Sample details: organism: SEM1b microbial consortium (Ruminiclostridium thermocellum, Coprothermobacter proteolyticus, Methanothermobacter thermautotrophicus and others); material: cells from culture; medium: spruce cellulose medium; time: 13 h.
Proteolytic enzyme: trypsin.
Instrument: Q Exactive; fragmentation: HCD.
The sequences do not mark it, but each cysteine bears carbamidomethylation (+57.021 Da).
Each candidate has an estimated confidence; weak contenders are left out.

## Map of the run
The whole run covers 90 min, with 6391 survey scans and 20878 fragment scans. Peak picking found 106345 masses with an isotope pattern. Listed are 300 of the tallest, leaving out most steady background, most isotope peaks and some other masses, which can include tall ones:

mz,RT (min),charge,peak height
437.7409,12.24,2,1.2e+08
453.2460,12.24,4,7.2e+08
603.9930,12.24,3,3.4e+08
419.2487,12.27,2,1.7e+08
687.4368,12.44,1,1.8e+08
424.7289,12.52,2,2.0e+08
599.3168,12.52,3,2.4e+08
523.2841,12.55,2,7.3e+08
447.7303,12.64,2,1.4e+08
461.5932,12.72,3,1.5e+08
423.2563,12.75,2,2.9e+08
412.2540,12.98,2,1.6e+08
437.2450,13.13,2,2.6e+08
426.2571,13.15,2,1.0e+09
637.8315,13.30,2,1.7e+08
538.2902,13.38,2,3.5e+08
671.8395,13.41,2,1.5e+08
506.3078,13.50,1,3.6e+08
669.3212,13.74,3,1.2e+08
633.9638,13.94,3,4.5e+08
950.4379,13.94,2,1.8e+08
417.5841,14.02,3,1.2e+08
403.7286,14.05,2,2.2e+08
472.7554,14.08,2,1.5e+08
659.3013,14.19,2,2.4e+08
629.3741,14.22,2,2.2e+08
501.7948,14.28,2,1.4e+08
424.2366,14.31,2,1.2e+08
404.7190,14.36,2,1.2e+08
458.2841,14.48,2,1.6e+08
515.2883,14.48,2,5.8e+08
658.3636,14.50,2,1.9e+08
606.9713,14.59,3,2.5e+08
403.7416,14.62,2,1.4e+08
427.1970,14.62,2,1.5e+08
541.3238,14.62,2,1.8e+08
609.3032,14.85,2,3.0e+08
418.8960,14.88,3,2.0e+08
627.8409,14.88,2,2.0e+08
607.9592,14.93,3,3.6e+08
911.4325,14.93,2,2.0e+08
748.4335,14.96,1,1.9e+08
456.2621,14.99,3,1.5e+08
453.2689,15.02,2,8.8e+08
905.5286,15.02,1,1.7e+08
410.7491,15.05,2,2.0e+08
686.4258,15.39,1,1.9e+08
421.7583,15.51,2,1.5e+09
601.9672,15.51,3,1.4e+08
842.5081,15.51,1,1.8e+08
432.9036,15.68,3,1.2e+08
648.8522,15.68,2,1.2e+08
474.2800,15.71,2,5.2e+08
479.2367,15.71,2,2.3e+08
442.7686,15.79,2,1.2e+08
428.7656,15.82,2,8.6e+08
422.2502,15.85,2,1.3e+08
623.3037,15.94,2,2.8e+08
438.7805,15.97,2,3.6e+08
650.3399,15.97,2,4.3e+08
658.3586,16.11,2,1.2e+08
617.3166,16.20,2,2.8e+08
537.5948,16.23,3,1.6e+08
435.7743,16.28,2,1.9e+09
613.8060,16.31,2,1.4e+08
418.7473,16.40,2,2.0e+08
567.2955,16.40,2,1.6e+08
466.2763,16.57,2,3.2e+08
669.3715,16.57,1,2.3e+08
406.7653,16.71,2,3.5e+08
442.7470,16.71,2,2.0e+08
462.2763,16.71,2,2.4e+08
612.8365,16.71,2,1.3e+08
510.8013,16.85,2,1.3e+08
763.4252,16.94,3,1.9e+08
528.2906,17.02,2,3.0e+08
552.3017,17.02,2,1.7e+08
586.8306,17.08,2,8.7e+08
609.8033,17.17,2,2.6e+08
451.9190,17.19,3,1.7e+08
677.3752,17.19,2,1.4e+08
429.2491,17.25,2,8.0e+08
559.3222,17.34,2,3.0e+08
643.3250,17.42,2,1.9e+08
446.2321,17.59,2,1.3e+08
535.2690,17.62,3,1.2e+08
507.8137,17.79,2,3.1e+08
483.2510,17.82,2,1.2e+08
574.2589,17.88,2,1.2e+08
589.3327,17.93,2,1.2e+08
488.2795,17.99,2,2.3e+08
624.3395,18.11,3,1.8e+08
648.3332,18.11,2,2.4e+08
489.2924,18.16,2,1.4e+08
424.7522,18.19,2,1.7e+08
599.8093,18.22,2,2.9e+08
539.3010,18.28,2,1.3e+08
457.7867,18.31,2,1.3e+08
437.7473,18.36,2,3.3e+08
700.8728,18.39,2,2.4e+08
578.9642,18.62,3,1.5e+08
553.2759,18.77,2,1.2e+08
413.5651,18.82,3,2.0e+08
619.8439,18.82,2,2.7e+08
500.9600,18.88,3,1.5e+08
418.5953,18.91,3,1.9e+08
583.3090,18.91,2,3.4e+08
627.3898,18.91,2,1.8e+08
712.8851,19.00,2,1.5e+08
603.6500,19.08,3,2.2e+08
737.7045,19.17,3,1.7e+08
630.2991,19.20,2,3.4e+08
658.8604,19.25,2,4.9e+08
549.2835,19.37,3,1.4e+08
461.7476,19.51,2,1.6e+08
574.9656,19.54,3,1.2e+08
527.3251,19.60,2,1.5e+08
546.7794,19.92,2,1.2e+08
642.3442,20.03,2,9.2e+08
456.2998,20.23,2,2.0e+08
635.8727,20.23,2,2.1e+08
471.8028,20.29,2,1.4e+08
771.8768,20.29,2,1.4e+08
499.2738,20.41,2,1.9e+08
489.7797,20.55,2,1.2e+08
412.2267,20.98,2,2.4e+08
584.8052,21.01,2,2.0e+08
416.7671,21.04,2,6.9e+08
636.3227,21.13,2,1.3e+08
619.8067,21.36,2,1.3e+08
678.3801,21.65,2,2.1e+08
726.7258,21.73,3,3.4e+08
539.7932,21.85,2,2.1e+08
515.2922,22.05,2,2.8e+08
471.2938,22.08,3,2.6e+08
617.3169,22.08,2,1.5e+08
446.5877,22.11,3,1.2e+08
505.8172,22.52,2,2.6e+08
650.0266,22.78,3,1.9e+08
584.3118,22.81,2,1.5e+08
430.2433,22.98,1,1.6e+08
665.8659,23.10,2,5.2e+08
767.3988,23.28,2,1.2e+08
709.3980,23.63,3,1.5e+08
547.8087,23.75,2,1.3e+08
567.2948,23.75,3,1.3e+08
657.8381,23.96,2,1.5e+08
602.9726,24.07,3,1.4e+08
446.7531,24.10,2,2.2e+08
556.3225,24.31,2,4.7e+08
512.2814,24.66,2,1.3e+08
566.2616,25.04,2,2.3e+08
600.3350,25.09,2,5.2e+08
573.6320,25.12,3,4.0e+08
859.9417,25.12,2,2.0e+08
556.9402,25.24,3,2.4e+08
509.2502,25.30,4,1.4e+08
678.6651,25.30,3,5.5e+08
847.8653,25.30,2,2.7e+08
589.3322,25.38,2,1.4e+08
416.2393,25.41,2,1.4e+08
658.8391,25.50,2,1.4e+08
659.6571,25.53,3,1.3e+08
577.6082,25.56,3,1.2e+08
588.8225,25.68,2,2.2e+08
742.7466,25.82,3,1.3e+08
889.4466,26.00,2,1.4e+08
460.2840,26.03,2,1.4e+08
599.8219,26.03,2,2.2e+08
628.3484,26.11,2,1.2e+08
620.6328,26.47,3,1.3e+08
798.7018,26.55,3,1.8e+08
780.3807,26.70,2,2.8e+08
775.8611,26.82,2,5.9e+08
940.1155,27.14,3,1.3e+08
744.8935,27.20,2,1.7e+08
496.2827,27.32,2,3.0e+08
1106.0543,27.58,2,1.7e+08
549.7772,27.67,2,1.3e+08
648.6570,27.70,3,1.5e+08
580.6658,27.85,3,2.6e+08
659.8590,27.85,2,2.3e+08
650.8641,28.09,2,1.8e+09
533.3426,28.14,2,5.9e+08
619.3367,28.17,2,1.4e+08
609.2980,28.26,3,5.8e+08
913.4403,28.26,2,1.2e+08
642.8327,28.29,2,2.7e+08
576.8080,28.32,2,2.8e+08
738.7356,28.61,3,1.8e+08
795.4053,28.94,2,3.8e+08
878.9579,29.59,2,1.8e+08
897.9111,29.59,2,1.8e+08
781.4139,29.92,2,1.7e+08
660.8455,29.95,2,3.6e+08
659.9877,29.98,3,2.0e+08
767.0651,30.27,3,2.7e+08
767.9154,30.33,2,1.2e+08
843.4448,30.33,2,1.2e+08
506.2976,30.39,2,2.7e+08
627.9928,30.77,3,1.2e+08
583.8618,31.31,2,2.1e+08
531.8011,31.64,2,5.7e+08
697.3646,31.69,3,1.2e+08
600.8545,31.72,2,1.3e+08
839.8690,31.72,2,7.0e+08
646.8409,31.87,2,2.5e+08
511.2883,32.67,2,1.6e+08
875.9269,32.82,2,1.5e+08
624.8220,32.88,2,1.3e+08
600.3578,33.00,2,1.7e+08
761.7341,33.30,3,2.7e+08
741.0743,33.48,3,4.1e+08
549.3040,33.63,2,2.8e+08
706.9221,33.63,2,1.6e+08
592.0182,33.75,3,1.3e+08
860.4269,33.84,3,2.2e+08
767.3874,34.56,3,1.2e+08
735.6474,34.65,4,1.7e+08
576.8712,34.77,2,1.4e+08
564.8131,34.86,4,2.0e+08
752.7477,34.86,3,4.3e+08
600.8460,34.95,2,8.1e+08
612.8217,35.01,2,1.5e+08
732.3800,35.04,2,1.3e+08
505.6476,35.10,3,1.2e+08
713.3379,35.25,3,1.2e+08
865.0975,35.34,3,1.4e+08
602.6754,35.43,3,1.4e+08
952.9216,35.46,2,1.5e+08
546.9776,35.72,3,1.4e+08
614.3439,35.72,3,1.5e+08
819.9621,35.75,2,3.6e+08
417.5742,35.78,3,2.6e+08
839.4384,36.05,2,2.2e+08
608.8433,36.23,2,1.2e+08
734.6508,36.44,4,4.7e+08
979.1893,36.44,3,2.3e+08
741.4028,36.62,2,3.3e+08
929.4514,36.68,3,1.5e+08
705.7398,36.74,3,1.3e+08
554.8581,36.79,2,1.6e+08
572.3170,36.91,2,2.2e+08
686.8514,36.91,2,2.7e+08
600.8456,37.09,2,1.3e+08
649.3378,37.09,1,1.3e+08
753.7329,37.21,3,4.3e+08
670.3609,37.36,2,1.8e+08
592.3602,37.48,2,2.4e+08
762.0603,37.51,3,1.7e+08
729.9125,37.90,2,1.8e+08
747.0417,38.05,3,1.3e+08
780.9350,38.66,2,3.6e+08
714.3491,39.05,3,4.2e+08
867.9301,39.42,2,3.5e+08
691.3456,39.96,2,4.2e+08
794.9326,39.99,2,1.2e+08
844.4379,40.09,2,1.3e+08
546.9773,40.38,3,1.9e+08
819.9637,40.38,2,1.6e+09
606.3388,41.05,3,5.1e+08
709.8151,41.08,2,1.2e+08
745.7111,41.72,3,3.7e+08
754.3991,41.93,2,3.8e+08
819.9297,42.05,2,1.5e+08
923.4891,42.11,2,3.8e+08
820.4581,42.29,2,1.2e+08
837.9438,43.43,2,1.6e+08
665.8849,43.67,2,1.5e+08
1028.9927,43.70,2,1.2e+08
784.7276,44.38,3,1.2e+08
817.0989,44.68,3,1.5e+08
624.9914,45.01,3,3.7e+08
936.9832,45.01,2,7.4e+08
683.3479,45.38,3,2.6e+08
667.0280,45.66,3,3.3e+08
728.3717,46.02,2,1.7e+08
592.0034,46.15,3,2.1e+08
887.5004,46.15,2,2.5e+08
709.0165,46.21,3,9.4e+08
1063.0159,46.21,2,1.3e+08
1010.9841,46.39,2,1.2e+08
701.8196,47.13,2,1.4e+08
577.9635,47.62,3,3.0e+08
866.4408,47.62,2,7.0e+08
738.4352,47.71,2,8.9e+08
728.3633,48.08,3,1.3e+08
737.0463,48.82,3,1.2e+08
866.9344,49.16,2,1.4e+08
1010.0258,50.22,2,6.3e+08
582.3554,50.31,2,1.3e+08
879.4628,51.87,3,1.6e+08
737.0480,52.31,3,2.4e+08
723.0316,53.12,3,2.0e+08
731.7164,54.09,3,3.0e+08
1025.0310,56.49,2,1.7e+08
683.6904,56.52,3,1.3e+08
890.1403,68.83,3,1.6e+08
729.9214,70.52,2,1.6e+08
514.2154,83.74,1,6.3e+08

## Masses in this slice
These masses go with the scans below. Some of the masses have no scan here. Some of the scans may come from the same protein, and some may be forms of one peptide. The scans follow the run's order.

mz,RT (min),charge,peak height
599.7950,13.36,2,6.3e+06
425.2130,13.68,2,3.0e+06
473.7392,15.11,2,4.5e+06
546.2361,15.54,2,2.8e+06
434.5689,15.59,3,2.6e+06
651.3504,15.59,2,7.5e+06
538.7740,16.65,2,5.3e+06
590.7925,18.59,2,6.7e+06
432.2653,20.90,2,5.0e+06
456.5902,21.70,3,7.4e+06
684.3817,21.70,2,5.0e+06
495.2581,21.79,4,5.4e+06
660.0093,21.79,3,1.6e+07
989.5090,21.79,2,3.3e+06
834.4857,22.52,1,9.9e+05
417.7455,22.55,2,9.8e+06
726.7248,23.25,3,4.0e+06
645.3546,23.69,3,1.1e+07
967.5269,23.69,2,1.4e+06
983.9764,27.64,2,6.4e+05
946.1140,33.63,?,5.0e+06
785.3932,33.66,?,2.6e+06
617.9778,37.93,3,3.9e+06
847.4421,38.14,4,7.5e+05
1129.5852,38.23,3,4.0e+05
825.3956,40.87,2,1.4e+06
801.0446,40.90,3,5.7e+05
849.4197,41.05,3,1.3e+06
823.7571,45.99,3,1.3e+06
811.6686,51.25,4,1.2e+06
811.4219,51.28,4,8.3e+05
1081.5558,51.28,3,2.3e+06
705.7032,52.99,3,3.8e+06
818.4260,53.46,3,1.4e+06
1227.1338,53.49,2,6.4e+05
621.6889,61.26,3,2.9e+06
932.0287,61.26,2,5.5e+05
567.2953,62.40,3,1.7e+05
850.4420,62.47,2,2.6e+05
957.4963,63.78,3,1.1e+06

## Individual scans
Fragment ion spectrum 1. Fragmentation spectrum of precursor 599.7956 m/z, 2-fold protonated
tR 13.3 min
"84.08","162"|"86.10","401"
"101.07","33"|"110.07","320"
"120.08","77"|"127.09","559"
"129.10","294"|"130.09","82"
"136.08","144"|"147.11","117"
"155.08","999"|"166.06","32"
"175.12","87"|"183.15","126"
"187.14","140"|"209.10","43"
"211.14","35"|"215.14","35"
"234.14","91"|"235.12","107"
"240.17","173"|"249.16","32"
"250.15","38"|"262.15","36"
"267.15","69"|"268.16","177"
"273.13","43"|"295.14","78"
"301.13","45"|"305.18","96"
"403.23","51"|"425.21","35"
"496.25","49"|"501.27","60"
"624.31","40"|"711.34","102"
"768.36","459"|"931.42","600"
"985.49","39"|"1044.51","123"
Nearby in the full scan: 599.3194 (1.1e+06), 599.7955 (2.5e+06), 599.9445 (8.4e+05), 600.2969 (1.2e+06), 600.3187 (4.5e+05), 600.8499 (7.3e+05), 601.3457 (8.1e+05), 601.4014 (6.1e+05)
First choice: GPIYGSQAYSR
Probability: 0.99
What each peak is:
immonium L/I	86.10
immonium Q	101.07
a2+	127.09
immonium Y	136.08
b2+	155.08
y1+	175.12
PI-CO internal	183.15
PI internal	211.14
a3+	240.17
b3-H2O+	250.15
y2+	262.15
b3+	268.16
y3+	425.21
y4+	496.25
y5+	624.31
y6+	711.34
y7+	768.36
y8+	931.42
y9+	1044.51

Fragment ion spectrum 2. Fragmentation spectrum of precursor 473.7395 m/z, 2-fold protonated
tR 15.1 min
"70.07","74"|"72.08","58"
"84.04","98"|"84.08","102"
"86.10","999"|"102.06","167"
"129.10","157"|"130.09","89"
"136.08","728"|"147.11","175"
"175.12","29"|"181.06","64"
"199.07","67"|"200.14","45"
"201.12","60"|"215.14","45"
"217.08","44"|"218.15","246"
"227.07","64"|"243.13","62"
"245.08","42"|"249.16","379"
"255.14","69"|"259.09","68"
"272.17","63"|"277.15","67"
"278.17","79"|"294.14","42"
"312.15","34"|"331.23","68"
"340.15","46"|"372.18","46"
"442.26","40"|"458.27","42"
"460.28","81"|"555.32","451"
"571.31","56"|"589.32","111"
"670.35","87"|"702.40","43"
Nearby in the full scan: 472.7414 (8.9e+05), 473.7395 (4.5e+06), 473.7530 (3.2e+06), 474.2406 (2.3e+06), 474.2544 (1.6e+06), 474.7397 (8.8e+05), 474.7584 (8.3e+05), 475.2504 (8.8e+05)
First choice: EDIEELAK
Probability: 0.99
What each peak is:
immonium E-H2O	84.04
immonium K-NH3	84.08
immonium L/I	86.10
a1+	102.06
y1-H2O+	129.10
y1-NH3+	130.09
y1+	147.11
y2-H2O+	200.14
y2-NH3+	201.12
IE-CO internal	215.14
a2+	217.08
y2+	218.15
b2-H2O+	227.07
IE internal	243.13
b2+	245.08
EE internal	259.09
y3+	331.23
b3-H2O+	340.15
IEE internal	372.18
y4-H2O+	442.26
y4+	460.28
y5-H2O+	571.31
y5+	589.32
y6+	702.40

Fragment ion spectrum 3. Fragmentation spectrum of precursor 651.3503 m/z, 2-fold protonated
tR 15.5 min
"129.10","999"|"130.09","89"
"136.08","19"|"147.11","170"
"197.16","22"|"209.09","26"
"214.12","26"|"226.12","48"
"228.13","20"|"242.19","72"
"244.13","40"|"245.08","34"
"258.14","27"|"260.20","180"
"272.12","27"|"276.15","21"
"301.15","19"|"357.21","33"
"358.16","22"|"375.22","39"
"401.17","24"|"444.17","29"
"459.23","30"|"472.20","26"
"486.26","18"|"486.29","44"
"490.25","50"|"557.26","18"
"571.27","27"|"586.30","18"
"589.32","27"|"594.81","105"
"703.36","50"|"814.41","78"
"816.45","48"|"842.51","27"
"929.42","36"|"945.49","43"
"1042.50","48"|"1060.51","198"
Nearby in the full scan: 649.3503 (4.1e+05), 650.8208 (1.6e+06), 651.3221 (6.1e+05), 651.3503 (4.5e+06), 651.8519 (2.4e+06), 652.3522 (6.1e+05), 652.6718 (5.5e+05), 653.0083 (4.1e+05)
First choice: IKDELNVDDIK
Probability: 0.99
What each peak is:
y1-H2O+	129.10
y1-NH3+	130.09
y1+	147.11
NV internal	214.12
LN internal	228.13
b2+	242.19
KD internal	244.13
DE internal	245.08
y2+	260.20
b3+	357.21
DEL internal	358.16
y3+	375.22
NVDD internal	444.17
DELN internal	472.20
b4+	486.26
y4+	490.25
y10-NH3++	586.30
y5+	589.32
y10++	594.81
y6+	703.36
y7+	816.45
y8+	945.49
b9+	1042.50
y9+	1060.51

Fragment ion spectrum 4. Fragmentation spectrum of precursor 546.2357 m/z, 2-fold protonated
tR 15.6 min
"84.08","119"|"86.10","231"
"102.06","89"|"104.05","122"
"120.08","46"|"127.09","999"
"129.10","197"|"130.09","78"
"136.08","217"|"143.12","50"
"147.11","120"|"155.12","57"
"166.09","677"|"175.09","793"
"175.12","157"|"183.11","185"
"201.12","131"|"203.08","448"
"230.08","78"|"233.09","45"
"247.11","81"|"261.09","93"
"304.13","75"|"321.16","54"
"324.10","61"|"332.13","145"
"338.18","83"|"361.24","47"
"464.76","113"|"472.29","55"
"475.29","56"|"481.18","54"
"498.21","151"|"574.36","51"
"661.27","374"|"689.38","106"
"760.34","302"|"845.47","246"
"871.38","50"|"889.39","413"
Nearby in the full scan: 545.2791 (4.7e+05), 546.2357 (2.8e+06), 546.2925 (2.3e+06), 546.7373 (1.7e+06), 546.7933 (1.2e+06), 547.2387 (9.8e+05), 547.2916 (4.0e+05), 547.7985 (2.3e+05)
First choice: AMEVYCYR
Probability: 0.99
What each peak is:
immonium E	102.06
immonium M	104.05
immonium Y	136.08
a2+	175.09
y1+	175.12
b2+	203.08
ME-CO internal	233.09
ME internal	261.09
a3+	304.13
y2-NH3+	321.16
YC internal	324.10
b3+	332.13
y2+	338.18
y3-NH3+	481.18
y3+	498.21
y4+	661.27
y5+	760.34
y6-H2O+	871.38
y6+	889.39
Looks chimeric with: VM[+15.9949]GVDVNTLK, charge 2, m/z 546.29; its peaks: y1+ 147.11, b2+ 247.11, y3+ 361.24, y4+ 475.29, y5+ 574.36, y6+ 689.38, y8+ 845.47

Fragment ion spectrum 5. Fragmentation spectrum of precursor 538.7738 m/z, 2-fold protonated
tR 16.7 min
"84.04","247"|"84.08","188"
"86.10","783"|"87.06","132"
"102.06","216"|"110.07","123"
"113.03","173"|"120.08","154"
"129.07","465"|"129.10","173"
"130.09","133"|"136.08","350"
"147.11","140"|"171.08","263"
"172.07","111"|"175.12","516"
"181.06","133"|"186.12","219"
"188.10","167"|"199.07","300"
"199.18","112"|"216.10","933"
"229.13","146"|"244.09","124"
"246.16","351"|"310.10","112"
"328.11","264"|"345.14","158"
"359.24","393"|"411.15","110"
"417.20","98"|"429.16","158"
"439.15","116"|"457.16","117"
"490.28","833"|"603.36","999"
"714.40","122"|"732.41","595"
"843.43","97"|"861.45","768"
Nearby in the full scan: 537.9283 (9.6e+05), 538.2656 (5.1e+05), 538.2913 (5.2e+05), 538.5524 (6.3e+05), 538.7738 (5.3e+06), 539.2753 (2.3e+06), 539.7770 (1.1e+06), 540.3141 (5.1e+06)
First choice: TNEELMIAR
Probability: 0.99
What each peak is:
immonium E-H2O	84.04
immonium L/I	86.10
immonium N	87.06
immonium E	102.06
y1+	175.12
a2+	188.10
b2-NH3+	199.07
b2+	216.10
y2-NH3+	229.13
NE internal	244.09
y2+	246.16
b3-NH3+	328.11
b3+	345.14
y3+	359.24
b4-NH3+	457.16
y4+	490.28
y5+	603.36
y6-H2O+	714.40
y6+	732.41
y7-H2O+	843.43
y7+	861.45

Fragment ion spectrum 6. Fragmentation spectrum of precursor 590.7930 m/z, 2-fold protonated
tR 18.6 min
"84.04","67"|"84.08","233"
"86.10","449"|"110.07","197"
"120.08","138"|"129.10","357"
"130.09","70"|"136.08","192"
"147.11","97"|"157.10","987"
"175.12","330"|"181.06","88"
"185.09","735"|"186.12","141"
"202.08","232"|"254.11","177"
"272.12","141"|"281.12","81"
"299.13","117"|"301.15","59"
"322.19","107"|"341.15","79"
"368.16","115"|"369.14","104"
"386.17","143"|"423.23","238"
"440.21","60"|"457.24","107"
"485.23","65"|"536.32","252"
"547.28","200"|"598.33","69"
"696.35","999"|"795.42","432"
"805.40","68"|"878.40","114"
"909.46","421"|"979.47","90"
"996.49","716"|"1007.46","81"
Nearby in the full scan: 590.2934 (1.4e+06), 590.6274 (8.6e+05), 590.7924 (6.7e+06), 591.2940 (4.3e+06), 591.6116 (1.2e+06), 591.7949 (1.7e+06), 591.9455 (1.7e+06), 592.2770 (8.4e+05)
First choice: SPSNVCLTFR
Probability: 0.99
What each peak is:
immonium L/I	86.10
immonium F	120.08
a2+	157.10
y1+	175.12
b2+	185.09
SN internal	202.08
b3-H2O+	254.11
b3+	272.12
PSN-H2O internal	281.12
PSN internal	299.13
SNV internal	301.15
y2+	322.19
b4-H2O+	368.16
b4-NH3+	369.14
b4+	386.17
y3+	423.23
a5+	457.24
b5+	485.23
y4+	536.32
y9++	547.28
y5+	696.35
y6+	795.42
y7+	909.46
y8-NH3+	979.47
y8+	996.49

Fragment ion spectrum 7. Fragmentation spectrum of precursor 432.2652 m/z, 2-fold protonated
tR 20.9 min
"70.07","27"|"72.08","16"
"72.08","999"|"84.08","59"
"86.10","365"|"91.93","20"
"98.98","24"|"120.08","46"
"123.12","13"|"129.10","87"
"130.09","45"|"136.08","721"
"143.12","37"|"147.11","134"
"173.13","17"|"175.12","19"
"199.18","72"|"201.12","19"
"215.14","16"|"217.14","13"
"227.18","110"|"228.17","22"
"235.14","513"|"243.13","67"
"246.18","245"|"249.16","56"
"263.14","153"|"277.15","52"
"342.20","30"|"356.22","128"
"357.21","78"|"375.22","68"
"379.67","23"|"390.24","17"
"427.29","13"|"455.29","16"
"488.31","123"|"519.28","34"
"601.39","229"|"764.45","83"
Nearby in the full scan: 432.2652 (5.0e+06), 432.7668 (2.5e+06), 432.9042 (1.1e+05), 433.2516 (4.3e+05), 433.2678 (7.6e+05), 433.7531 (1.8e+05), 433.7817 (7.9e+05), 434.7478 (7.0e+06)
First choice: VYILEVK
Probability: 0.99
What each peak is:
immonium V	72.08
immonium K-NH3	84.08
immonium L/I	86.10
y1-H2O+	129.10
y1-NH3+	130.09
immonium Y	136.08
y1+	147.11
IL-CO internal	199.18
LE-CO internal	215.14
IL internal	227.18
y2-H2O+	228.17
a2+	235.14
LE internal	243.13
y2+	246.18
YI-CO internal	249.16
b2+	263.14
YI internal	277.15
LEV internal	342.20
ILE internal	356.22
y3-H2O+	357.21
y3+	375.22
YIL internal	390.24
ILEV internal	455.29
y4+	488.31
YILE internal	519.28
y5+	601.39
y6+	764.45

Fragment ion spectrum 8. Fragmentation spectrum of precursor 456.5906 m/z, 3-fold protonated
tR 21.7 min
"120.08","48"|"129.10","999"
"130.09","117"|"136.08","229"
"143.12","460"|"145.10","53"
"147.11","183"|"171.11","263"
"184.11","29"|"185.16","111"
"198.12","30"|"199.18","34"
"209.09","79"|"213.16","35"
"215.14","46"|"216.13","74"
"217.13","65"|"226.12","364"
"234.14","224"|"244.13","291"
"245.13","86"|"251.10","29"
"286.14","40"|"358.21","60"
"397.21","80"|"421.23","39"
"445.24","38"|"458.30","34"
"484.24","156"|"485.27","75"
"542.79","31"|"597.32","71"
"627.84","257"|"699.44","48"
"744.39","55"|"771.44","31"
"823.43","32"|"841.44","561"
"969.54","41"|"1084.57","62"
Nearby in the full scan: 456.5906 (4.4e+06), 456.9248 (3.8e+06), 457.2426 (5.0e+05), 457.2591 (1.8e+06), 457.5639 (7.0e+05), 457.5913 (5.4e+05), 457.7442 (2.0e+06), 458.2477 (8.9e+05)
First choice: IGLDKPFLSYSK
Probability: 0.99
What each peak is:
immonium F	120.08
y1-H2O+	129.10
y1-NH3+	130.09
immonium Y	136.08
a2+	143.12
y1+	147.11
b2+	171.11
y2-H2O+	216.13
PF-CO internal	217.13
y2+	234.14
DK internal	244.13
PF internal	245.13
SY internal	251.10
GLD internal	286.14
PFL internal	358.21
y3+	397.21
y7++	421.23
PFLS internal	445.24
y4+	484.24
y8++	485.27
y9++	542.79
y5+	597.32
y11++	627.84
y6+	744.39
b7+	771.44
y7-H2O+	823.43
y7+	841.44
y8+	969.54
y9+	1084.57

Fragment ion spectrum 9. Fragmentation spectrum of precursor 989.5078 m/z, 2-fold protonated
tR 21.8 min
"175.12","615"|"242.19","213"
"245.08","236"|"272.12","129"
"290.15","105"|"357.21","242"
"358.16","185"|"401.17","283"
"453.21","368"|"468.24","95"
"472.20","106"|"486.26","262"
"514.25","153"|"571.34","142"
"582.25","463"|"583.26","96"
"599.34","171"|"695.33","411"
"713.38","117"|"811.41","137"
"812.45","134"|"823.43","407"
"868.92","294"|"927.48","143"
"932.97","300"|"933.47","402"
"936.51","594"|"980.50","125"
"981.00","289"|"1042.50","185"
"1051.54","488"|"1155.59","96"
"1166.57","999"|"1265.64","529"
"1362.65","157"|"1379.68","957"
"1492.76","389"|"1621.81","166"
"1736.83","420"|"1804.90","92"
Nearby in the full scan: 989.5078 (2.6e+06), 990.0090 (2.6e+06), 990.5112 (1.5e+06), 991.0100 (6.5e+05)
Compared with scan 3, this peptide measures about 676.32 Da heavier. Shared peaks include that scan's b2+, b3+, b4+ and b9+. Shifted by that mass: scan 3's y1+ to 823.43 (y6+ here), y2+ to 936.51 (y7+ here), y3+ to 1051.54 (y8+ here), y4+ to 1166.57 (y9+ here), y5+ to 1265.64 (y10+ here).
First choice: IKDELNVDDIKIEYDR
Probability: 0.99
What each peak is:
y1+	175.12
b2+	242.19
DE internal	245.08
y2+	290.15
b3+	357.21
DEL internal	358.16
y3+	453.21
b4-H2O+	468.24
DELN internal	472.20
b4+	486.26
a5+	571.34
y4+	582.25
b5+	599.34
y5+	695.33
b6+	713.38
y13++	811.41
b7+	812.45
y6+	823.43
y14++	868.92
b8+	927.48
y15++	932.97
y15++ 13C	933.47
y7+	936.51
parent-H2O++	980.50
parent-NH3++	981.00
b9+	1042.50
y8+	1051.54
b10+	1155.59
y9+	1166.57
y10+	1265.64
y11-NH3+	1362.65
y11+	1379.68
y12+	1492.76
y13+	1621.81
y14+	1736.83

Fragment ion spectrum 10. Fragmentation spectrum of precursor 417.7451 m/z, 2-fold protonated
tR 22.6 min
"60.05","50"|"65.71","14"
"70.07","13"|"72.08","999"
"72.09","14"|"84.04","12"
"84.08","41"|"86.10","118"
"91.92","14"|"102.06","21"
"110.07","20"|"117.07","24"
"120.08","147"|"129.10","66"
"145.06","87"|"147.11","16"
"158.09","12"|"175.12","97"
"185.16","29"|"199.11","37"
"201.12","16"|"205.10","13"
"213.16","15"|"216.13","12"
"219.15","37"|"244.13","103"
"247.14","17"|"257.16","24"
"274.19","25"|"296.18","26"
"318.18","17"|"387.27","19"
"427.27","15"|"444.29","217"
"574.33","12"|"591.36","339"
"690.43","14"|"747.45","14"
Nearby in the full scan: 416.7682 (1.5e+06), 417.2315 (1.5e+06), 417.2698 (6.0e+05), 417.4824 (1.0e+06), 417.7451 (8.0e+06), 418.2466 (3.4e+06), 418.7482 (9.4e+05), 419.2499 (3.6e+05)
First choice: SGVFGLVR
Probability: 0.99
What each peak is:
a1+	60.05
immonium V	72.08
immonium L/I	86.10
a2+	117.07
immonium F	120.08
b2+	145.06
y1-NH3+	158.09
y1+	175.12
LV-CO internal	185.16
FG internal	205.10
LV internal	213.16
a3+	216.13
VF-CO internal	219.15
b3+	244.13
VF internal	247.14
y2-NH3+	257.16
y2+	274.19
y5++	296.18
FGL internal	318.18
y3+	387.27
y4-NH3+	427.27
y4+	444.29
y5-NH3+	574.33
y5+	591.36
y6+	690.43
y7+	747.45

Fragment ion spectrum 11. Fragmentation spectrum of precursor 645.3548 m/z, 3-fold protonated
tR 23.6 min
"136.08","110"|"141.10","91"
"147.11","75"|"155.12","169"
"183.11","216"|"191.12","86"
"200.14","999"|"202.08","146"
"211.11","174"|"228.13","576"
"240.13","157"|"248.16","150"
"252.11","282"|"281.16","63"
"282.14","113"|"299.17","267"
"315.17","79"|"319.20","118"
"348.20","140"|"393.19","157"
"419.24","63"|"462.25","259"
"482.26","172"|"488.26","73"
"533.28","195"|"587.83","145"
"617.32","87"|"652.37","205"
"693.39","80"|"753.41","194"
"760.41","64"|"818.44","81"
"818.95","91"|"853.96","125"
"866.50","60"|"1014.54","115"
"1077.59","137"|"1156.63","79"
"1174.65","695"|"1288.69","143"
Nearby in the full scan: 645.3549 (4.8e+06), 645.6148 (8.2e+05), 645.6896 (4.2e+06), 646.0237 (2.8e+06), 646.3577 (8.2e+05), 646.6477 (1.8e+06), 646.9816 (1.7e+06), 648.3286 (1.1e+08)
First choice: NLAPLHNPPNLTGIYATK
Probability: 0.99
What each peak is:
immonium Y	136.08
y1+	147.11
a2+	200.14
b2-NH3+	211.11
b2+	228.13
y2+	248.16
HN internal	252.11
b3-H2O+	281.16
b3-NH3+	282.14
b3+	299.17
y3+	319.20
PLH internal	348.20
APLH internal	419.24
PLHN internal	462.25
y4+	482.26
y11++	587.83
y6+	652.37
y7+	753.41
b7+	760.41
y15++	818.44
y15++ 13C	818.95
y16++	853.96
y8+	866.50
y10+	1077.59
y11-H2O+	1156.63
y11+	1174.65
y12+	1288.69

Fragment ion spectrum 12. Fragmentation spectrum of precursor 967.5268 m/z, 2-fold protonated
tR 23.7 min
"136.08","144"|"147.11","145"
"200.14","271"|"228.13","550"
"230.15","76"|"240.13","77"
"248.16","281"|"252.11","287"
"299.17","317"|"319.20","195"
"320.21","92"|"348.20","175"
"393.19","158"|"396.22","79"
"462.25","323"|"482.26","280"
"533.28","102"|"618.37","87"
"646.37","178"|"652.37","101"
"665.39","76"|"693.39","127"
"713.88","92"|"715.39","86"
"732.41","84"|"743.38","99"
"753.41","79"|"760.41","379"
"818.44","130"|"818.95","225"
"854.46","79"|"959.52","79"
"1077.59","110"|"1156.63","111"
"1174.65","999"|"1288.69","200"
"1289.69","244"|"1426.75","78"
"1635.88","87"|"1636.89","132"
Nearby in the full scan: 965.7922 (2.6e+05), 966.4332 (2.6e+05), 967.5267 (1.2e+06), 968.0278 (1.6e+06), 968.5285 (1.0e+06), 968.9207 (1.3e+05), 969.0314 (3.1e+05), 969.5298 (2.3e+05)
Same neutral mass as scan 11, in a different charge state and at about the same time. The peaks in common include that scan's y3+, y4+, y6+, y7+, y10+, y11+, y12+ and y15++.
First choice: NLAPLHNPPNLTGIYATK
Probability: 0.99
What each peak is:
immonium Y	136.08
y1+	147.11
a2+	200.14
b2+	228.13
y2-H2O+	230.15
y2+	248.16
HN internal	252.11
b3+	299.17
y3+	319.20
PLH internal	348.20
b4+	396.22
PLHN internal	462.25
y4+	482.26
a6+	618.37
b6+	646.37
y6+	652.37
a7+	732.41
b7-NH3+	743.38
y7+	753.41
b7+	760.41
y15++	818.44
y15++ 13C	818.95
y10+	1077.59
y11-H2O+	1156.63
y11+	1174.65
y12+	1288.69
y12+ 13C	1289.69
y15+	1635.88
y15+ 13C	1636.89

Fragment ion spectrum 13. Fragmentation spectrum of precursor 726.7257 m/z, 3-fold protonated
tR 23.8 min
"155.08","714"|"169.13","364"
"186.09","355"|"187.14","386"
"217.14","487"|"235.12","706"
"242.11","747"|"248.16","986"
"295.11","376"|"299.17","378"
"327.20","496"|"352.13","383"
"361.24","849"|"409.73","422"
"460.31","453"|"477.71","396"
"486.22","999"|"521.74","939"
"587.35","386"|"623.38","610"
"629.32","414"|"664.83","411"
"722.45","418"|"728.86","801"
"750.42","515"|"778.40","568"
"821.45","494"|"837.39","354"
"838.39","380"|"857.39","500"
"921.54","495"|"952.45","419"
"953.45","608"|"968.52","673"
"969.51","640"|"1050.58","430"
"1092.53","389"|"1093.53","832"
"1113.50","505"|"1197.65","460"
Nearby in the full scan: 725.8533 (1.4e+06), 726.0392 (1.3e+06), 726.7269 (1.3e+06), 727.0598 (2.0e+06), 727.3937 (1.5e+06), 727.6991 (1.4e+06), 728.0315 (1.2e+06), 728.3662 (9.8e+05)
First choice: no reliable match

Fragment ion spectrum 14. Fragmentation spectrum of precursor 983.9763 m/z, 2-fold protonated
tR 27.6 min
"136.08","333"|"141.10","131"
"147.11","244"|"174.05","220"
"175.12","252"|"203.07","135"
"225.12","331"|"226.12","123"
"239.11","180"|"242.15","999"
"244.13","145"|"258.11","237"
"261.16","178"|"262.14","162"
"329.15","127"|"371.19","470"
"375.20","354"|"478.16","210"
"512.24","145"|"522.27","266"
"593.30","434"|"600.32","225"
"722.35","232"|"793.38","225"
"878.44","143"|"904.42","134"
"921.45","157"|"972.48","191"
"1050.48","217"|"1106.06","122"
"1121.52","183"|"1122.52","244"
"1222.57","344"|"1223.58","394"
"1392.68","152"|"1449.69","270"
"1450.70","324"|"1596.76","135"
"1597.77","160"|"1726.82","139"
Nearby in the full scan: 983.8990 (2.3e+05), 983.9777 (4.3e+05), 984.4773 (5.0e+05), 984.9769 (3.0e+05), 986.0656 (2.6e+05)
First choice: LQEFGGLTAEQAEAFNNK
Probability: 0.99
What each peak is:
y1+	147.11
b2-NH3+	225.12
b2+	242.15
y2-NH3+	244.13
QE internal	258.11
y2+	261.16
AEQ internal	329.15
b3+	371.19
y3+	375.20
y4+	522.27
y5+	593.30
y6+	722.35
y7+	793.38
y8-NH3+	904.42
y8+	921.45
y9+	1050.48
y10+	1121.52
y10+ 13C	1122.52
y11+	1222.57
y11+ 13C	1223.58
y13+	1392.68
y14+	1449.69
y14+ 13C	1450.70
y15+	1596.76
y15+ 13C	1597.77

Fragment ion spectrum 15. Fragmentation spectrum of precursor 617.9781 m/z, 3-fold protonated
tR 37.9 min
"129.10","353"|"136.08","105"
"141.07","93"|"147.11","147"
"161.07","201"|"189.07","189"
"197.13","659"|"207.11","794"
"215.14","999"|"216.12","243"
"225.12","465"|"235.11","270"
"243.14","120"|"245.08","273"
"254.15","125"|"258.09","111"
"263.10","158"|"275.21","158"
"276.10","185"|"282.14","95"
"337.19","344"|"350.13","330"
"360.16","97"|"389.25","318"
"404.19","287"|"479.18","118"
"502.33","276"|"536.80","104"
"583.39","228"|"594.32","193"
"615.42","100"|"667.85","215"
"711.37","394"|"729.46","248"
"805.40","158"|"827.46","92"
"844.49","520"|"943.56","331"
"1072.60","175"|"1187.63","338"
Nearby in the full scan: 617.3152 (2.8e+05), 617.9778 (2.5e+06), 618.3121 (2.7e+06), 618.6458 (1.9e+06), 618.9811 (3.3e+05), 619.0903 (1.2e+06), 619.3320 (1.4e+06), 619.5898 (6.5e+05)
First choice: ELGMSFDEVDNLLNKK
Probability: 0.99
What each peak is:
y1-H2O+	129.10
y1+	147.11
GM-CO internal	161.07
GM internal	189.07
SF-CO internal	207.11
a2+	215.14
b2-H2O+	225.12
SF internal	235.11
NK internal	243.14
DE internal	245.08
GMS-H2O internal	258.09
FD internal	263.10
y2+	275.21
GMS internal	276.10
b3-H2O+	282.14
SFD internal	350.13
y3+	389.25
SFDE internal	479.18
y4+	502.33
y9++	536.80
y10++	594.32
y5+	615.42
y11++	667.85
y12++	711.37
y6+	729.46
y14++	805.40
y7-NH3+	827.46
y7+	844.49
y8+	943.56
y9+	1072.60
y10+	1187.63

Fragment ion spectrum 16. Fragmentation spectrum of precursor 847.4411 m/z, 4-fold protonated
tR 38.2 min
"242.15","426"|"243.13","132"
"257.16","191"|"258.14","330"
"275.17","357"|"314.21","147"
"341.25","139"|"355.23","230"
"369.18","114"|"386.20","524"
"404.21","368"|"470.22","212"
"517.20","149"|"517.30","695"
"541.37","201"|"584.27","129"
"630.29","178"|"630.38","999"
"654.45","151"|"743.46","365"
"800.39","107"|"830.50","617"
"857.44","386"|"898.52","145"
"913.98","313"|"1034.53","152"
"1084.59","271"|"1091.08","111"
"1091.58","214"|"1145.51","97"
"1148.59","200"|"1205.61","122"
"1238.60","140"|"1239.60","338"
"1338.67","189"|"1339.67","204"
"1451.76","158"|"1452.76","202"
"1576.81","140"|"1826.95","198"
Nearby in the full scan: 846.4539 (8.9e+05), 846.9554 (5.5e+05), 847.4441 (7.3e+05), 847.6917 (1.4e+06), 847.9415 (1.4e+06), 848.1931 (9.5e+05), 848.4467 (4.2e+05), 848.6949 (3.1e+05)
First choice: KVLSILEDEGLSYEHIPSGIDNM[+15.9949]SIIIEQK
Probability: 0.99
What each peak is:
LE internal	243.13
y2-H2O+	257.16
y2-NH3+	258.14
y2+	275.17
LSI internal	314.21
b3+	341.25
y3-H2O+	386.20
y3+	404.21
PSGID internal	470.22
SYEH internal	517.20
y4+	517.30
b5+	541.37
PSGIDN internal	584.27
y5+	630.38
b6+	654.45
y6+	743.46
y7+	830.50
b15++	857.44
b8+	898.52
b16++	913.98
b19++	1034.53
b10+	1084.59
b20++	1091.08
y9+	1091.58
b21++	1148.59
b22++	1205.61
b14+	1576.81
b16+	1826.95

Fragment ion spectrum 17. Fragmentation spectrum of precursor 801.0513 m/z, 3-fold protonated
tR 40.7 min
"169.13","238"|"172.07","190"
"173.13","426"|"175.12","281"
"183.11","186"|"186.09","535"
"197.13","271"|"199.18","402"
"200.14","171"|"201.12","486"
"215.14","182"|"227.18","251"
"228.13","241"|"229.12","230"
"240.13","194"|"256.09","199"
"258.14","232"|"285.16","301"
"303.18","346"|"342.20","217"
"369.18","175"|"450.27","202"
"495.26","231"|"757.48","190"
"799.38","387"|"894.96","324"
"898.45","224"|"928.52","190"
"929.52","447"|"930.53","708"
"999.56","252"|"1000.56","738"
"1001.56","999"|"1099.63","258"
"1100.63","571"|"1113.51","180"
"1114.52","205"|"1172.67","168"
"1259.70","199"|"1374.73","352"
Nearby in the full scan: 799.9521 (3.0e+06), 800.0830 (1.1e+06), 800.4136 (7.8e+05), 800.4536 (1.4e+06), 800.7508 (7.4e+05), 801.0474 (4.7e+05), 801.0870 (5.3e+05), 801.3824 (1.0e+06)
First choice: ANVNIEM[+15.9949]INQGSSEVSMMFGVK
Probability: 0.90
What each peak is:
b2+	186.09
b3+	285.16
y4+	450.27
b5-NH3+	495.26
y7+	799.38
y8+	898.45
y10+	1114.52

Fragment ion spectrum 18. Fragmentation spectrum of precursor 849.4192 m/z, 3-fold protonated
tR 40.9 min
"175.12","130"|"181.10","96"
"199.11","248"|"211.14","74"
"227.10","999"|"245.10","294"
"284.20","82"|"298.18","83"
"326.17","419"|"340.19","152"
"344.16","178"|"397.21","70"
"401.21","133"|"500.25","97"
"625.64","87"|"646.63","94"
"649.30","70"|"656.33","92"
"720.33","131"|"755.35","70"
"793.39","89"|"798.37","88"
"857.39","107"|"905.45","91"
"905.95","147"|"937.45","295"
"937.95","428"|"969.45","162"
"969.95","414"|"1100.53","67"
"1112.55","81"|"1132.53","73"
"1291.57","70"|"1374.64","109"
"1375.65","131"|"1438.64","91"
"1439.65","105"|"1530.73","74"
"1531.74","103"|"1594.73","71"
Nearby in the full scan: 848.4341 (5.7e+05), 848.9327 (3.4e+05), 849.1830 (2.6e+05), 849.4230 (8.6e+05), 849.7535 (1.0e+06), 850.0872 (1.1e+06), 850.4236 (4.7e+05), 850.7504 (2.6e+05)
First choice: AVLPEVPM[+15.9949]VGVFDTAFHATM[+15.9949]PER
Probability: 0.90
What each peak is:
y1+	175.12
b3+	284.20
y3+	401.21
y5+	649.30
y6-CH4SO+	656.33
y6+	720.33
y7-CH4SO+	793.39
y7+	857.39
y17-CH4SO++	937.45
y17-CH4SO++ 13C	937.95
y17++	969.45
y10-CH4SO+	1112.55
y11+	1291.57
y12-CH4SO+	1374.64
y12-CH4SO+ 13C	1375.65
y12+	1438.64
y12+ 13C	1439.65
y14-CH4SO+	1530.73
y14-CH4SO+ 13C	1531.74
y14+	1594.73

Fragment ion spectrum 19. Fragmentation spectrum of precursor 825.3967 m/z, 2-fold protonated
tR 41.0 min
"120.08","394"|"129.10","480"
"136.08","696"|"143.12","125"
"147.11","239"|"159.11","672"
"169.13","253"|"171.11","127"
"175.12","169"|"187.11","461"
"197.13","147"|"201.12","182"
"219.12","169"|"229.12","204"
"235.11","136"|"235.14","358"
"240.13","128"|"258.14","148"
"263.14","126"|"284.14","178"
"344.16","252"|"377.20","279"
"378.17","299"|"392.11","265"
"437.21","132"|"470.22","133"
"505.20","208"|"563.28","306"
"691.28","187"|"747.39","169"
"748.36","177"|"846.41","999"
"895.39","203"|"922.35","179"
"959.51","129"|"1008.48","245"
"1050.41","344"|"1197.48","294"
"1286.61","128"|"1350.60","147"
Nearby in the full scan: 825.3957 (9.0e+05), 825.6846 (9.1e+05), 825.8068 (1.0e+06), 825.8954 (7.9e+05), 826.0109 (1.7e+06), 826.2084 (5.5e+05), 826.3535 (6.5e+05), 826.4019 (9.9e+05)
First choice: SVIDEM[+15.9949]IPWWTEK
Probability: 0.99
What each peak is:
y1-H2O+	129.10
y1+	147.11
a2+	159.11
b2+	187.11
y2-H2O+	258.14
y3+	377.20
DEM[+15.9949] internal	392.11
PWW internal	470.22
IDEM[+15.9949] internal	505.20
y4+	563.28
y6+	846.41
y10-CH4SO+	1286.61
y10+	1350.60

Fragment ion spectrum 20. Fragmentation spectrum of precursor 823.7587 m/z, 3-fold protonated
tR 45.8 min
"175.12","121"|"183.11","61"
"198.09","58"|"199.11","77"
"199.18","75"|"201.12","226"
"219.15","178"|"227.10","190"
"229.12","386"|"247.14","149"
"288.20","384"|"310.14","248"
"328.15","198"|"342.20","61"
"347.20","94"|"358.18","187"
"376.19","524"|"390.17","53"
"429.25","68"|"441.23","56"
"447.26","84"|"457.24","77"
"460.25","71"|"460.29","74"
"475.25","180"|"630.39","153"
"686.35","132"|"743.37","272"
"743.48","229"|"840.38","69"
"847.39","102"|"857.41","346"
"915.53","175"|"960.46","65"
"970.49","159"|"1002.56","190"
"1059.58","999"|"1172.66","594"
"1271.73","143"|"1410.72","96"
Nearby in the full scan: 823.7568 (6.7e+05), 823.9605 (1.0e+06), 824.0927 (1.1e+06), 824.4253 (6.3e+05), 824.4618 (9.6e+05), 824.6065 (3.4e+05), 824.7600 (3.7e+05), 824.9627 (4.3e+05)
First choice: LINETM[+15.9949]ELVPETLLNGPEGDLR
Probability: 0.90
What each peak is:
y1+	175.12
a2+	199.18
y2+	288.20
PET-H2O internal	310.14
PET internal	328.15
ELV internal	342.20
M[+15.9949]EL internal	390.17
PETL internal	441.23
y4+	460.25
y6+	686.35
y7+	743.37
y8-NH3+	840.38
b7+	847.39
y8+	857.41
b8+	960.46
y9+	970.49
y13+	1410.72

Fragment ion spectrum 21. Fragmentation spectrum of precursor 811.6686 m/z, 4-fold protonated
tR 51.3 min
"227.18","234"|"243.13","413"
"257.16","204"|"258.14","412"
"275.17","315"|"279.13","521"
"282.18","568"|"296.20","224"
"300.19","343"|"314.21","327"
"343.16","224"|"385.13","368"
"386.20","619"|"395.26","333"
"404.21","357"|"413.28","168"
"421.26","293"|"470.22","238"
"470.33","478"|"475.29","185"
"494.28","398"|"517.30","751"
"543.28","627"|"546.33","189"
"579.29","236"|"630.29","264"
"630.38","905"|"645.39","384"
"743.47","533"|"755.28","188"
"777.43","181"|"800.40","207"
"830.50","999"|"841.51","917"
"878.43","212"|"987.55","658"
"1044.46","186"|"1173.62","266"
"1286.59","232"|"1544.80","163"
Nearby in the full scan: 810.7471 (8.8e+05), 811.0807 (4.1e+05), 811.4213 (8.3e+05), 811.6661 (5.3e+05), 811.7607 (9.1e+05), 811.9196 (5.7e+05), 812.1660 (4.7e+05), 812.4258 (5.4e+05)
First choice: VLSILEDEGLSYEHIPSGIDNMSIIIEQK selected as M+1
Probability: 0.90
What each peak is:
IL internal	227.18
LE internal	243.13
y2-H2O+	257.16
y2-NH3+	258.14
y2+	275.17
b3-H2O+	282.18
LSI-H2O internal	296.20
b3+	300.19
LSI internal	314.21
IDN internal	343.16
y3-H2O+	386.20
b4-H2O+	395.26
y3+	404.21
b4+	413.28
PSGID internal	470.22
y4+	517.30
y5+	630.38
y6+	743.47
y7+	830.50
y14+	1544.80

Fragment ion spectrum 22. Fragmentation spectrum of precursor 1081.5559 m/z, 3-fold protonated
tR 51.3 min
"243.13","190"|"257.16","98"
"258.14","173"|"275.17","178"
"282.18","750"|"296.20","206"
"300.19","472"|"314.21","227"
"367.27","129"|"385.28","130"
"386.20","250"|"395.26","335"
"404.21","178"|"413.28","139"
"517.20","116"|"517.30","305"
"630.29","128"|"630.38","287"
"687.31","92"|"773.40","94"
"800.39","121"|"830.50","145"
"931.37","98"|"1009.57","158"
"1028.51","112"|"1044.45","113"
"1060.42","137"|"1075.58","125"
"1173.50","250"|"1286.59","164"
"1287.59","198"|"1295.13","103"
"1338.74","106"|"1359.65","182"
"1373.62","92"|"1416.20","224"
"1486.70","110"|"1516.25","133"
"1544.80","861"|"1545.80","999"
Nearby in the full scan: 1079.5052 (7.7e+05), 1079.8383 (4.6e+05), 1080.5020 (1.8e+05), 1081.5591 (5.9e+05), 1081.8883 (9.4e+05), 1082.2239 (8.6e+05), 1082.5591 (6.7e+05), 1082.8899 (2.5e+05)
Compared with scan 16, the neutral mass is about 144.09 Da lighter. Recurring here: that scan's y2+, y3+, y4+, y5+ and y7+.
First choice: VLSILEDEGLSYEHIPSGIDNMSIIIEQK
Probability: 0.90
What each peak is:
LE internal	243.13
y2-H2O+	257.16
y2-NH3+	258.14
y2+	275.17
b3-H2O+	282.18
LSI-H2O internal	296.20
b3+	300.19
LSI internal	314.21
a4+	385.28
y3-H2O+	386.20
b4-H2O+	395.26
y3+	404.21
b4+	413.28
SYEH internal	517.20
y4+	517.30
y5+	630.38
y7+	830.50
y9+	1075.58
y14+	1544.80
y14+ 13C	1545.80

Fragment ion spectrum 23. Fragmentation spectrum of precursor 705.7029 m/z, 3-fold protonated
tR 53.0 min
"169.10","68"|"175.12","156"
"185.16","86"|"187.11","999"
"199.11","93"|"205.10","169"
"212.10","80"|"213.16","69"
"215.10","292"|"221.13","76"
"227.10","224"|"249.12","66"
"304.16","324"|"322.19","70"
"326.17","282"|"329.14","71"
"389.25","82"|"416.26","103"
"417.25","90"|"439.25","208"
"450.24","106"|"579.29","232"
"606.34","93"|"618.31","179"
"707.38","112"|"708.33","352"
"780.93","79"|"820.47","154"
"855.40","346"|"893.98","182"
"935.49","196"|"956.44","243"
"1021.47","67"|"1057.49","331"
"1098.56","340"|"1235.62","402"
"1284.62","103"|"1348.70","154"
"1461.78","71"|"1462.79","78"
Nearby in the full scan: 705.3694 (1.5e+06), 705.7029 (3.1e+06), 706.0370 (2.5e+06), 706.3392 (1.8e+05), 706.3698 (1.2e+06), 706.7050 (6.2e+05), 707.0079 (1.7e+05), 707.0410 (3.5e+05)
First choice: DVNPEVLIHYDLTW[+3.9949]ALGR
Probability: 0.90
What each peak is:
y1+	175.12
VL-CO internal	185.16
a2+	187.11
PE-CO internal	199.11
NP internal	212.10
VL internal	213.16
b2+	215.10
PE internal	227.10
PEV internal	326.17
b3+	329.14
y4+	416.26
PEVL internal	439.25
y5+	606.34
y10++	618.31
y6+	707.38
y13++	780.93
y7+	820.47
y15++	893.98
y8+	935.49
y9+	1098.56
y10+	1235.62
y11+	1348.70
y12+	1461.78
y12+ 13C	1462.79
Looks chimeric with: FGVIVGSGIGGITTFEEQFR, charge 3, m/z 705.37; its peaks: b2+ 205.10, b3+ 304.16, y2+ 322.19, b4+ 417.25, y3+ 450.24, y4+ 579.29, y5+ 708.33, y6+ 855.40, y7+ 956.44, y8+ 1057.49, y11+ 1284.62

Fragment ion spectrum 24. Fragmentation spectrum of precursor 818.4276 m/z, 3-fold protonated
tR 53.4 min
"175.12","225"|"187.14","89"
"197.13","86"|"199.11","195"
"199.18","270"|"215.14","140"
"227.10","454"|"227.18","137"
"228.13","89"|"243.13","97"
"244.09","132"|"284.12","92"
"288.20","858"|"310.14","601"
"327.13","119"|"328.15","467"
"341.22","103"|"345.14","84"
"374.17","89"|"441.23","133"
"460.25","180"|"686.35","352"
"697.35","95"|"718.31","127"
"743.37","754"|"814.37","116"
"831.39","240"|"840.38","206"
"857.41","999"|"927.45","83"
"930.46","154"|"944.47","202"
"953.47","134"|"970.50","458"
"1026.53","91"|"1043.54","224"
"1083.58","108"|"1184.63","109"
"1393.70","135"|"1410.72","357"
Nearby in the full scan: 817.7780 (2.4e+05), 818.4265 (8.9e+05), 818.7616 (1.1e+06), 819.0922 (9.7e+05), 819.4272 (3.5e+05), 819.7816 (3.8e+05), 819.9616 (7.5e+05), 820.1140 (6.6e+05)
Relative to scan 20, this peptide measures about 15.99 Da lighter. The peaks in common include scan 20's y1+, y2+, y4+, y6+, y7+, y8+, y9+ and y13+. Moved by the same mass: scan 20's b7+ to 831.39, b8+ to 944.47.
First choice: LINETMELVPETLLNGPEGDLR
Probability: 0.99
What each peak is:
y1+	175.12
TL-CO internal	187.14
VP internal	197.13
PE-CO internal	199.11
a2+	199.18
TL internal	215.14
PE internal	227.10
b2+	227.18
IN internal	228.13
EL internal	243.13
NE internal	244.09
GPE internal	284.12
y2+	288.20
PET-H2O internal	310.14
NET-H2O internal	327.13
PET internal	328.15
b3+	341.22
NET internal	345.14
MEL internal	374.17
PETL internal	441.23
y4+	460.25
y6+	686.35
y13-NH3++	697.35
y7+	743.37
b7-NH3+	814.37
b7+	831.39
y8-NH3+	840.38
y8+	857.41
b8-NH3+	927.45
b8+	944.47
y9-NH3+	953.47
y9+	970.50
b9+	1043.54
y10+	1083.58
y11+	1184.63
y13-NH3+	1393.70
y13+	1410.72

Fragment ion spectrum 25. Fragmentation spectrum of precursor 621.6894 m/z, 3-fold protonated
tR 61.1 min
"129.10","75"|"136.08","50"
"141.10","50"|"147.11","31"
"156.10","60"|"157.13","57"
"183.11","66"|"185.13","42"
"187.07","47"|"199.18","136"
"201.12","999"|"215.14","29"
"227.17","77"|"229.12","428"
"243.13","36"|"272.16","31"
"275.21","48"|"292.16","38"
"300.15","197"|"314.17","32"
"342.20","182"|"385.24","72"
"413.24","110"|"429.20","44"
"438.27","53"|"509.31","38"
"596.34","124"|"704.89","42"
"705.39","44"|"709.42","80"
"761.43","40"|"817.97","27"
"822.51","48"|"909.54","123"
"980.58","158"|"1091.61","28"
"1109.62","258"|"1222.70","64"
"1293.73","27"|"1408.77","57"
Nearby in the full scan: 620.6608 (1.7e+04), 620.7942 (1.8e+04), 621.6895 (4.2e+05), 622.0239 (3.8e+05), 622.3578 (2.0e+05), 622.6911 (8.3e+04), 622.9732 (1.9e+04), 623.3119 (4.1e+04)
First choice: DILLDALEASLISAYKK
Probability: 0.99
What each peak is:
y1-H2O+	129.10
immonium Y	136.08
y1+	147.11
AL-CO internal	157.13
AL internal	185.13
DA internal	187.07
IL-CO internal	199.18
a2+	201.12
LE-CO internal	215.14
IL internal	227.17
b2+	229.12
LE internal	243.13
ASL internal	272.16
y2+	275.21
YK internal	292.16
LDA internal	300.15
ALE internal	314.17
b3+	342.20
ASLI internal	385.24
LLDA internal	413.24
DALE internal	429.20
y3+	438.27
y4+	509.31
y5+	596.34
y13++	704.89
y13++ 13C	705.39
y6+	709.42
y14++	761.43
y15++	817.97
y7+	822.51
y8+	909.54
y9+	980.58
y10-H2O+	1091.61
y10+	1109.62
y11+	1222.70
y12+	1293.73
y13+	1408.77

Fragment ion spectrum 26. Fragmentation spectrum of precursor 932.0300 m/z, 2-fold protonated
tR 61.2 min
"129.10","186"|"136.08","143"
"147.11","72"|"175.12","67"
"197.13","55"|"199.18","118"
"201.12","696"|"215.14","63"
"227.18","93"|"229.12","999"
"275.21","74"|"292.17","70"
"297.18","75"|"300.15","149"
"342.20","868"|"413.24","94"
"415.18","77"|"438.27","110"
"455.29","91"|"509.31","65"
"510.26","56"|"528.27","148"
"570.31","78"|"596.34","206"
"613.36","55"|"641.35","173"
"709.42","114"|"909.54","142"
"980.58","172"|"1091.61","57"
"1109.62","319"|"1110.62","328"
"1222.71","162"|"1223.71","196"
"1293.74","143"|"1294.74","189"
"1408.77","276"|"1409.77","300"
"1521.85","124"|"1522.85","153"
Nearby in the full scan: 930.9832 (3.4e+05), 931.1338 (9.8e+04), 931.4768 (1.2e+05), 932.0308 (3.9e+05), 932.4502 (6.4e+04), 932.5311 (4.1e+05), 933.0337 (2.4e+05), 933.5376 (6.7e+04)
Same neutral mass as scan 25, in a different charge state and at about the same time. Shared peaks include that scan's y5+, y6+, y8+, y9+, y10+, y11+, y12+ and y13+.
First choice: DILLDALEASLISAYKK
Probability: 0.99
What each peak is:
y1-H2O+	129.10
immonium Y	136.08
y1+	147.11
IL-CO internal	199.18
a2+	201.12
IL internal	227.18
b2+	229.12
y2+	275.21
YK internal	292.17
LDA internal	300.15
b3+	342.20
LLDA internal	413.24
y3+	438.27
b4+	455.29
y4+	509.31
b5+	570.31
y5+	596.34
a6+	613.36
b6+	641.35
y6+	709.42
y8+	909.54
y9+	980.58
y10-H2O+	1091.61
y10+	1109.62
y10+ 13C	1110.62
y11+	1222.71
y11+ 13C	1223.71
y12+	1293.74
y12+ 13C	1294.74
y13+	1408.77
y13+ 13C	1409.77
y14+	1521.85
y14+ 13C	1522.85

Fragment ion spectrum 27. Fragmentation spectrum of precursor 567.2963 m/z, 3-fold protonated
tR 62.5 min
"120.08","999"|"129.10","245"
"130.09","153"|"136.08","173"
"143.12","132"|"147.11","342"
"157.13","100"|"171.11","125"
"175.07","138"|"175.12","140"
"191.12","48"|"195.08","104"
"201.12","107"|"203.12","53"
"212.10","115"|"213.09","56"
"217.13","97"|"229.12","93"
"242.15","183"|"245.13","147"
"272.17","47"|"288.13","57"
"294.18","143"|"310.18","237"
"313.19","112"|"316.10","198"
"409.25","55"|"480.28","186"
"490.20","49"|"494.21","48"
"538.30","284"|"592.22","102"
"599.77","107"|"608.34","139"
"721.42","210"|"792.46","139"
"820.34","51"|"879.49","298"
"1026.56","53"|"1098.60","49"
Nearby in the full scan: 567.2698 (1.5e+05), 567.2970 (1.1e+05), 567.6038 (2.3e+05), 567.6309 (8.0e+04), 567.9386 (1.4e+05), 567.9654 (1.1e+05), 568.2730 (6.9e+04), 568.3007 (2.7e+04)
First choice: DSMVGIAFSALQAVYK
Probability: 0.99
What each peak is:
immonium F	120.08
y1-H2O+	129.10
y1-NH3+	130.09
immonium Y	136.08
GI-CO internal	143.12
y1+	147.11
GI internal	171.11
a2+	175.07
LQ internal	242.15
MVG internal	288.13
y2+	310.18
ALQ internal	313.19
b3-H2O+	316.10
y3+	409.25
y4+	480.28
b5+	490.20
y5+	608.34
y6+	721.42
y7+	792.46
y8+	879.49
y9+	1026.56

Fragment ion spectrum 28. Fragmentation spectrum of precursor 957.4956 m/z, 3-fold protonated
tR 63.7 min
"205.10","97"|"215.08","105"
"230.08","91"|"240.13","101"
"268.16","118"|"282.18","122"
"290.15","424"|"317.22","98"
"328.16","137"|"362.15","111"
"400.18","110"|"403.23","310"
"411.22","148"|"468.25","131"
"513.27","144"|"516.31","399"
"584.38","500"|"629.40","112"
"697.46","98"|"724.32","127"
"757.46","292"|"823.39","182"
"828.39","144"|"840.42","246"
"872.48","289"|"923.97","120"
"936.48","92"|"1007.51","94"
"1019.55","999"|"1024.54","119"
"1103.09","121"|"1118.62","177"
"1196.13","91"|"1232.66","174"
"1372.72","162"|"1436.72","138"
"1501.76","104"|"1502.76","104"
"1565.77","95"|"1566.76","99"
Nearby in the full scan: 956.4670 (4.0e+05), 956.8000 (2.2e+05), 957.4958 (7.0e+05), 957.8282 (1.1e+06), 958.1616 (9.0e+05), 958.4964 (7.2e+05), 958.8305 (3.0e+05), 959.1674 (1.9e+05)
First choice: MTFTWTTTDEEVDKFLEVIPGIVAK
Probability: 0.60
What each peak is:
a2+	205.10
b2-H2O+	215.08
y3+	317.22
b3-H2O+	362.15
y6+	584.38
y7+	697.46

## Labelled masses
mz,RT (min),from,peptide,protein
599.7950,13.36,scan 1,GPIYGSQAYSR,nifS
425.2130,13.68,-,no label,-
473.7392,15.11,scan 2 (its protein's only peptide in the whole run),EDIEELAK,"Selenoprotein B,glycine/betaine/sarcosine/D-proline reductase family (F4LS30) (rests on one peptide)"
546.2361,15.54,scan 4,AMEVYCYR,ackA
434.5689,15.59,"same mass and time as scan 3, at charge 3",IKDELNVDDIK,Aspartokinase (A3DF78)
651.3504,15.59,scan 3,IKDELNVDDIK,Aspartokinase (A3DF78)
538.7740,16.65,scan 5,TNEELMIAR,ackA
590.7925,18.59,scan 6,SPSNVCLTFR,nifS
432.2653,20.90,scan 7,VYILEVK,nusA
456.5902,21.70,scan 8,IGLDKPFLSYSK,ackA
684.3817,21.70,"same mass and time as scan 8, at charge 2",IGLDKPFLSYSK,ackA
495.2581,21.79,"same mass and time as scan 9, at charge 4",IKDELNVDDIKIEYDR,Aspartokinase (A3DF78)
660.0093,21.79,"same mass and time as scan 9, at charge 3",IKDELNVDDIKIEYDR,Aspartokinase (A3DF78)
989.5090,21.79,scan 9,IKDELNVDDIKIEYDR,Aspartokinase (A3DF78)
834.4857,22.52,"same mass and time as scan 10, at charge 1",SGVFGLVR,ackA
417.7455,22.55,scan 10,SGVFGLVR,ackA
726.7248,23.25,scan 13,no label,-
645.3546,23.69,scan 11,NLAPLHNPPNLTGIYATK,ackA
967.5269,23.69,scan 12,NLAPLHNPPNLTGIYATK,ackA
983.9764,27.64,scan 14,LQEFGGLTAEQAEAFNNK,Ig domain protein (A3DHX1)
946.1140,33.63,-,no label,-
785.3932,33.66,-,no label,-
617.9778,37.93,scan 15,ELGMSFDEVDNLLNKK,ackA
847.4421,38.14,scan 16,KVLSILEDEGLSYEHIPSGIDNM[+15.9949]SIIIEQK,Aspartokinase (A3DF78)
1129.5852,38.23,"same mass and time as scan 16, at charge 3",KVLSILEDEGLSYEHIPSGIDNM[+15.9949]SIIIEQK,Aspartokinase (A3DF78)
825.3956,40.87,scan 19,SVIDEM[+15.9949]IPWWTEK,nifS
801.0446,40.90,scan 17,ANVNIEM[+15.9949]INQGSSEVSMMFGVK,Aspartokinase (A3DF78)
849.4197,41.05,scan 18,AVLPEVPM[+15.9949]VGVFDTAFHATM[+15.9949]PER,ackA
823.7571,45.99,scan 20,LINETM[+15.9949]ELVPETLLNGPEGDLR,nifS
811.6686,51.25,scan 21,VLSILEDEGLSYEHIPSGIDNMSIIIEQK selected as M+1,Aspartokinase (A3DF78)
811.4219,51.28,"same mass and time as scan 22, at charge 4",VLSILEDEGLSYEHIPSGIDNMSIIIEQK,Aspartokinase (A3DF78)
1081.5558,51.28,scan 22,VLSILEDEGLSYEHIPSGIDNMSIIIEQK,Aspartokinase (A3DF78)
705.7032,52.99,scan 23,DVNPEVLIHYDLTW[+3.9949]ALGR,nifS
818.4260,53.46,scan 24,LINETMELVPETLLNGPEGDLR,nifS
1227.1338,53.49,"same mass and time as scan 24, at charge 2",LINETMELVPETLLNGPEGDLR,nifS
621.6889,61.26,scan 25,DILLDALEASLISAYKK,nusA
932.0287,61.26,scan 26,DILLDALEASLISAYKK,nusA
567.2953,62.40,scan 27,DSMVGIAFSALQAVYK,Ig domain protein (A3DHX1)
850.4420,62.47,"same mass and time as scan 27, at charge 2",DSMVGIAFSALQAVYK,Ig domain protein (A3DHX1)
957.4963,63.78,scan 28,MTFTWTTTDEEVDKFLEVIPGIVAK (uncertain),"nifS, if the peptide is right"

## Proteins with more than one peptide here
- Scans 1, 6, 19, 20, 23 and 24: 5 peptides of Iron-sulfur cofactor synthesis protein (nifS, B5Y9N1, Coprothermobacter proteolyticus). These scans cover residues 16-28, 169-186, 225-235 and 274-305 of its 394 residues. Scan 28 may belong here too.
- Scans 3, 9, 16, 17, 21 and 22: 5 peptides of Aspartokinase (Cthe_1375, A3DF78, Acetivibrio thermocellus). These scans cover residues 326-355, 369-384 and 411-432 of its 449 residues.
- Scans 4, 5, 8, 10, 11, 12, 15 and 18: 7 peptides of Acetate kinase (ackA, B5Y7W0, Coprothermobacter proteolyticus). These scans cover residues 34-45, 118-158, 256-279, 302-309 and 382-390 of its 400 residues.
- Scans 7, 25 and 26: 2 peptides of Transcription termination/antitermination protein NusA (nusA, U4Q8N7, Tepidanaerobacter acetatoxydans). These scans cover residues 27-43 and 186-192 of its 363 residues.
- Scans 14 and 27: 2 peptides of Ig domain protein (Cthe_2348, A3DHX1, Acetivibrio thermocellus). These scans cover residues 160-177 and 183-198 of its 1036 residues.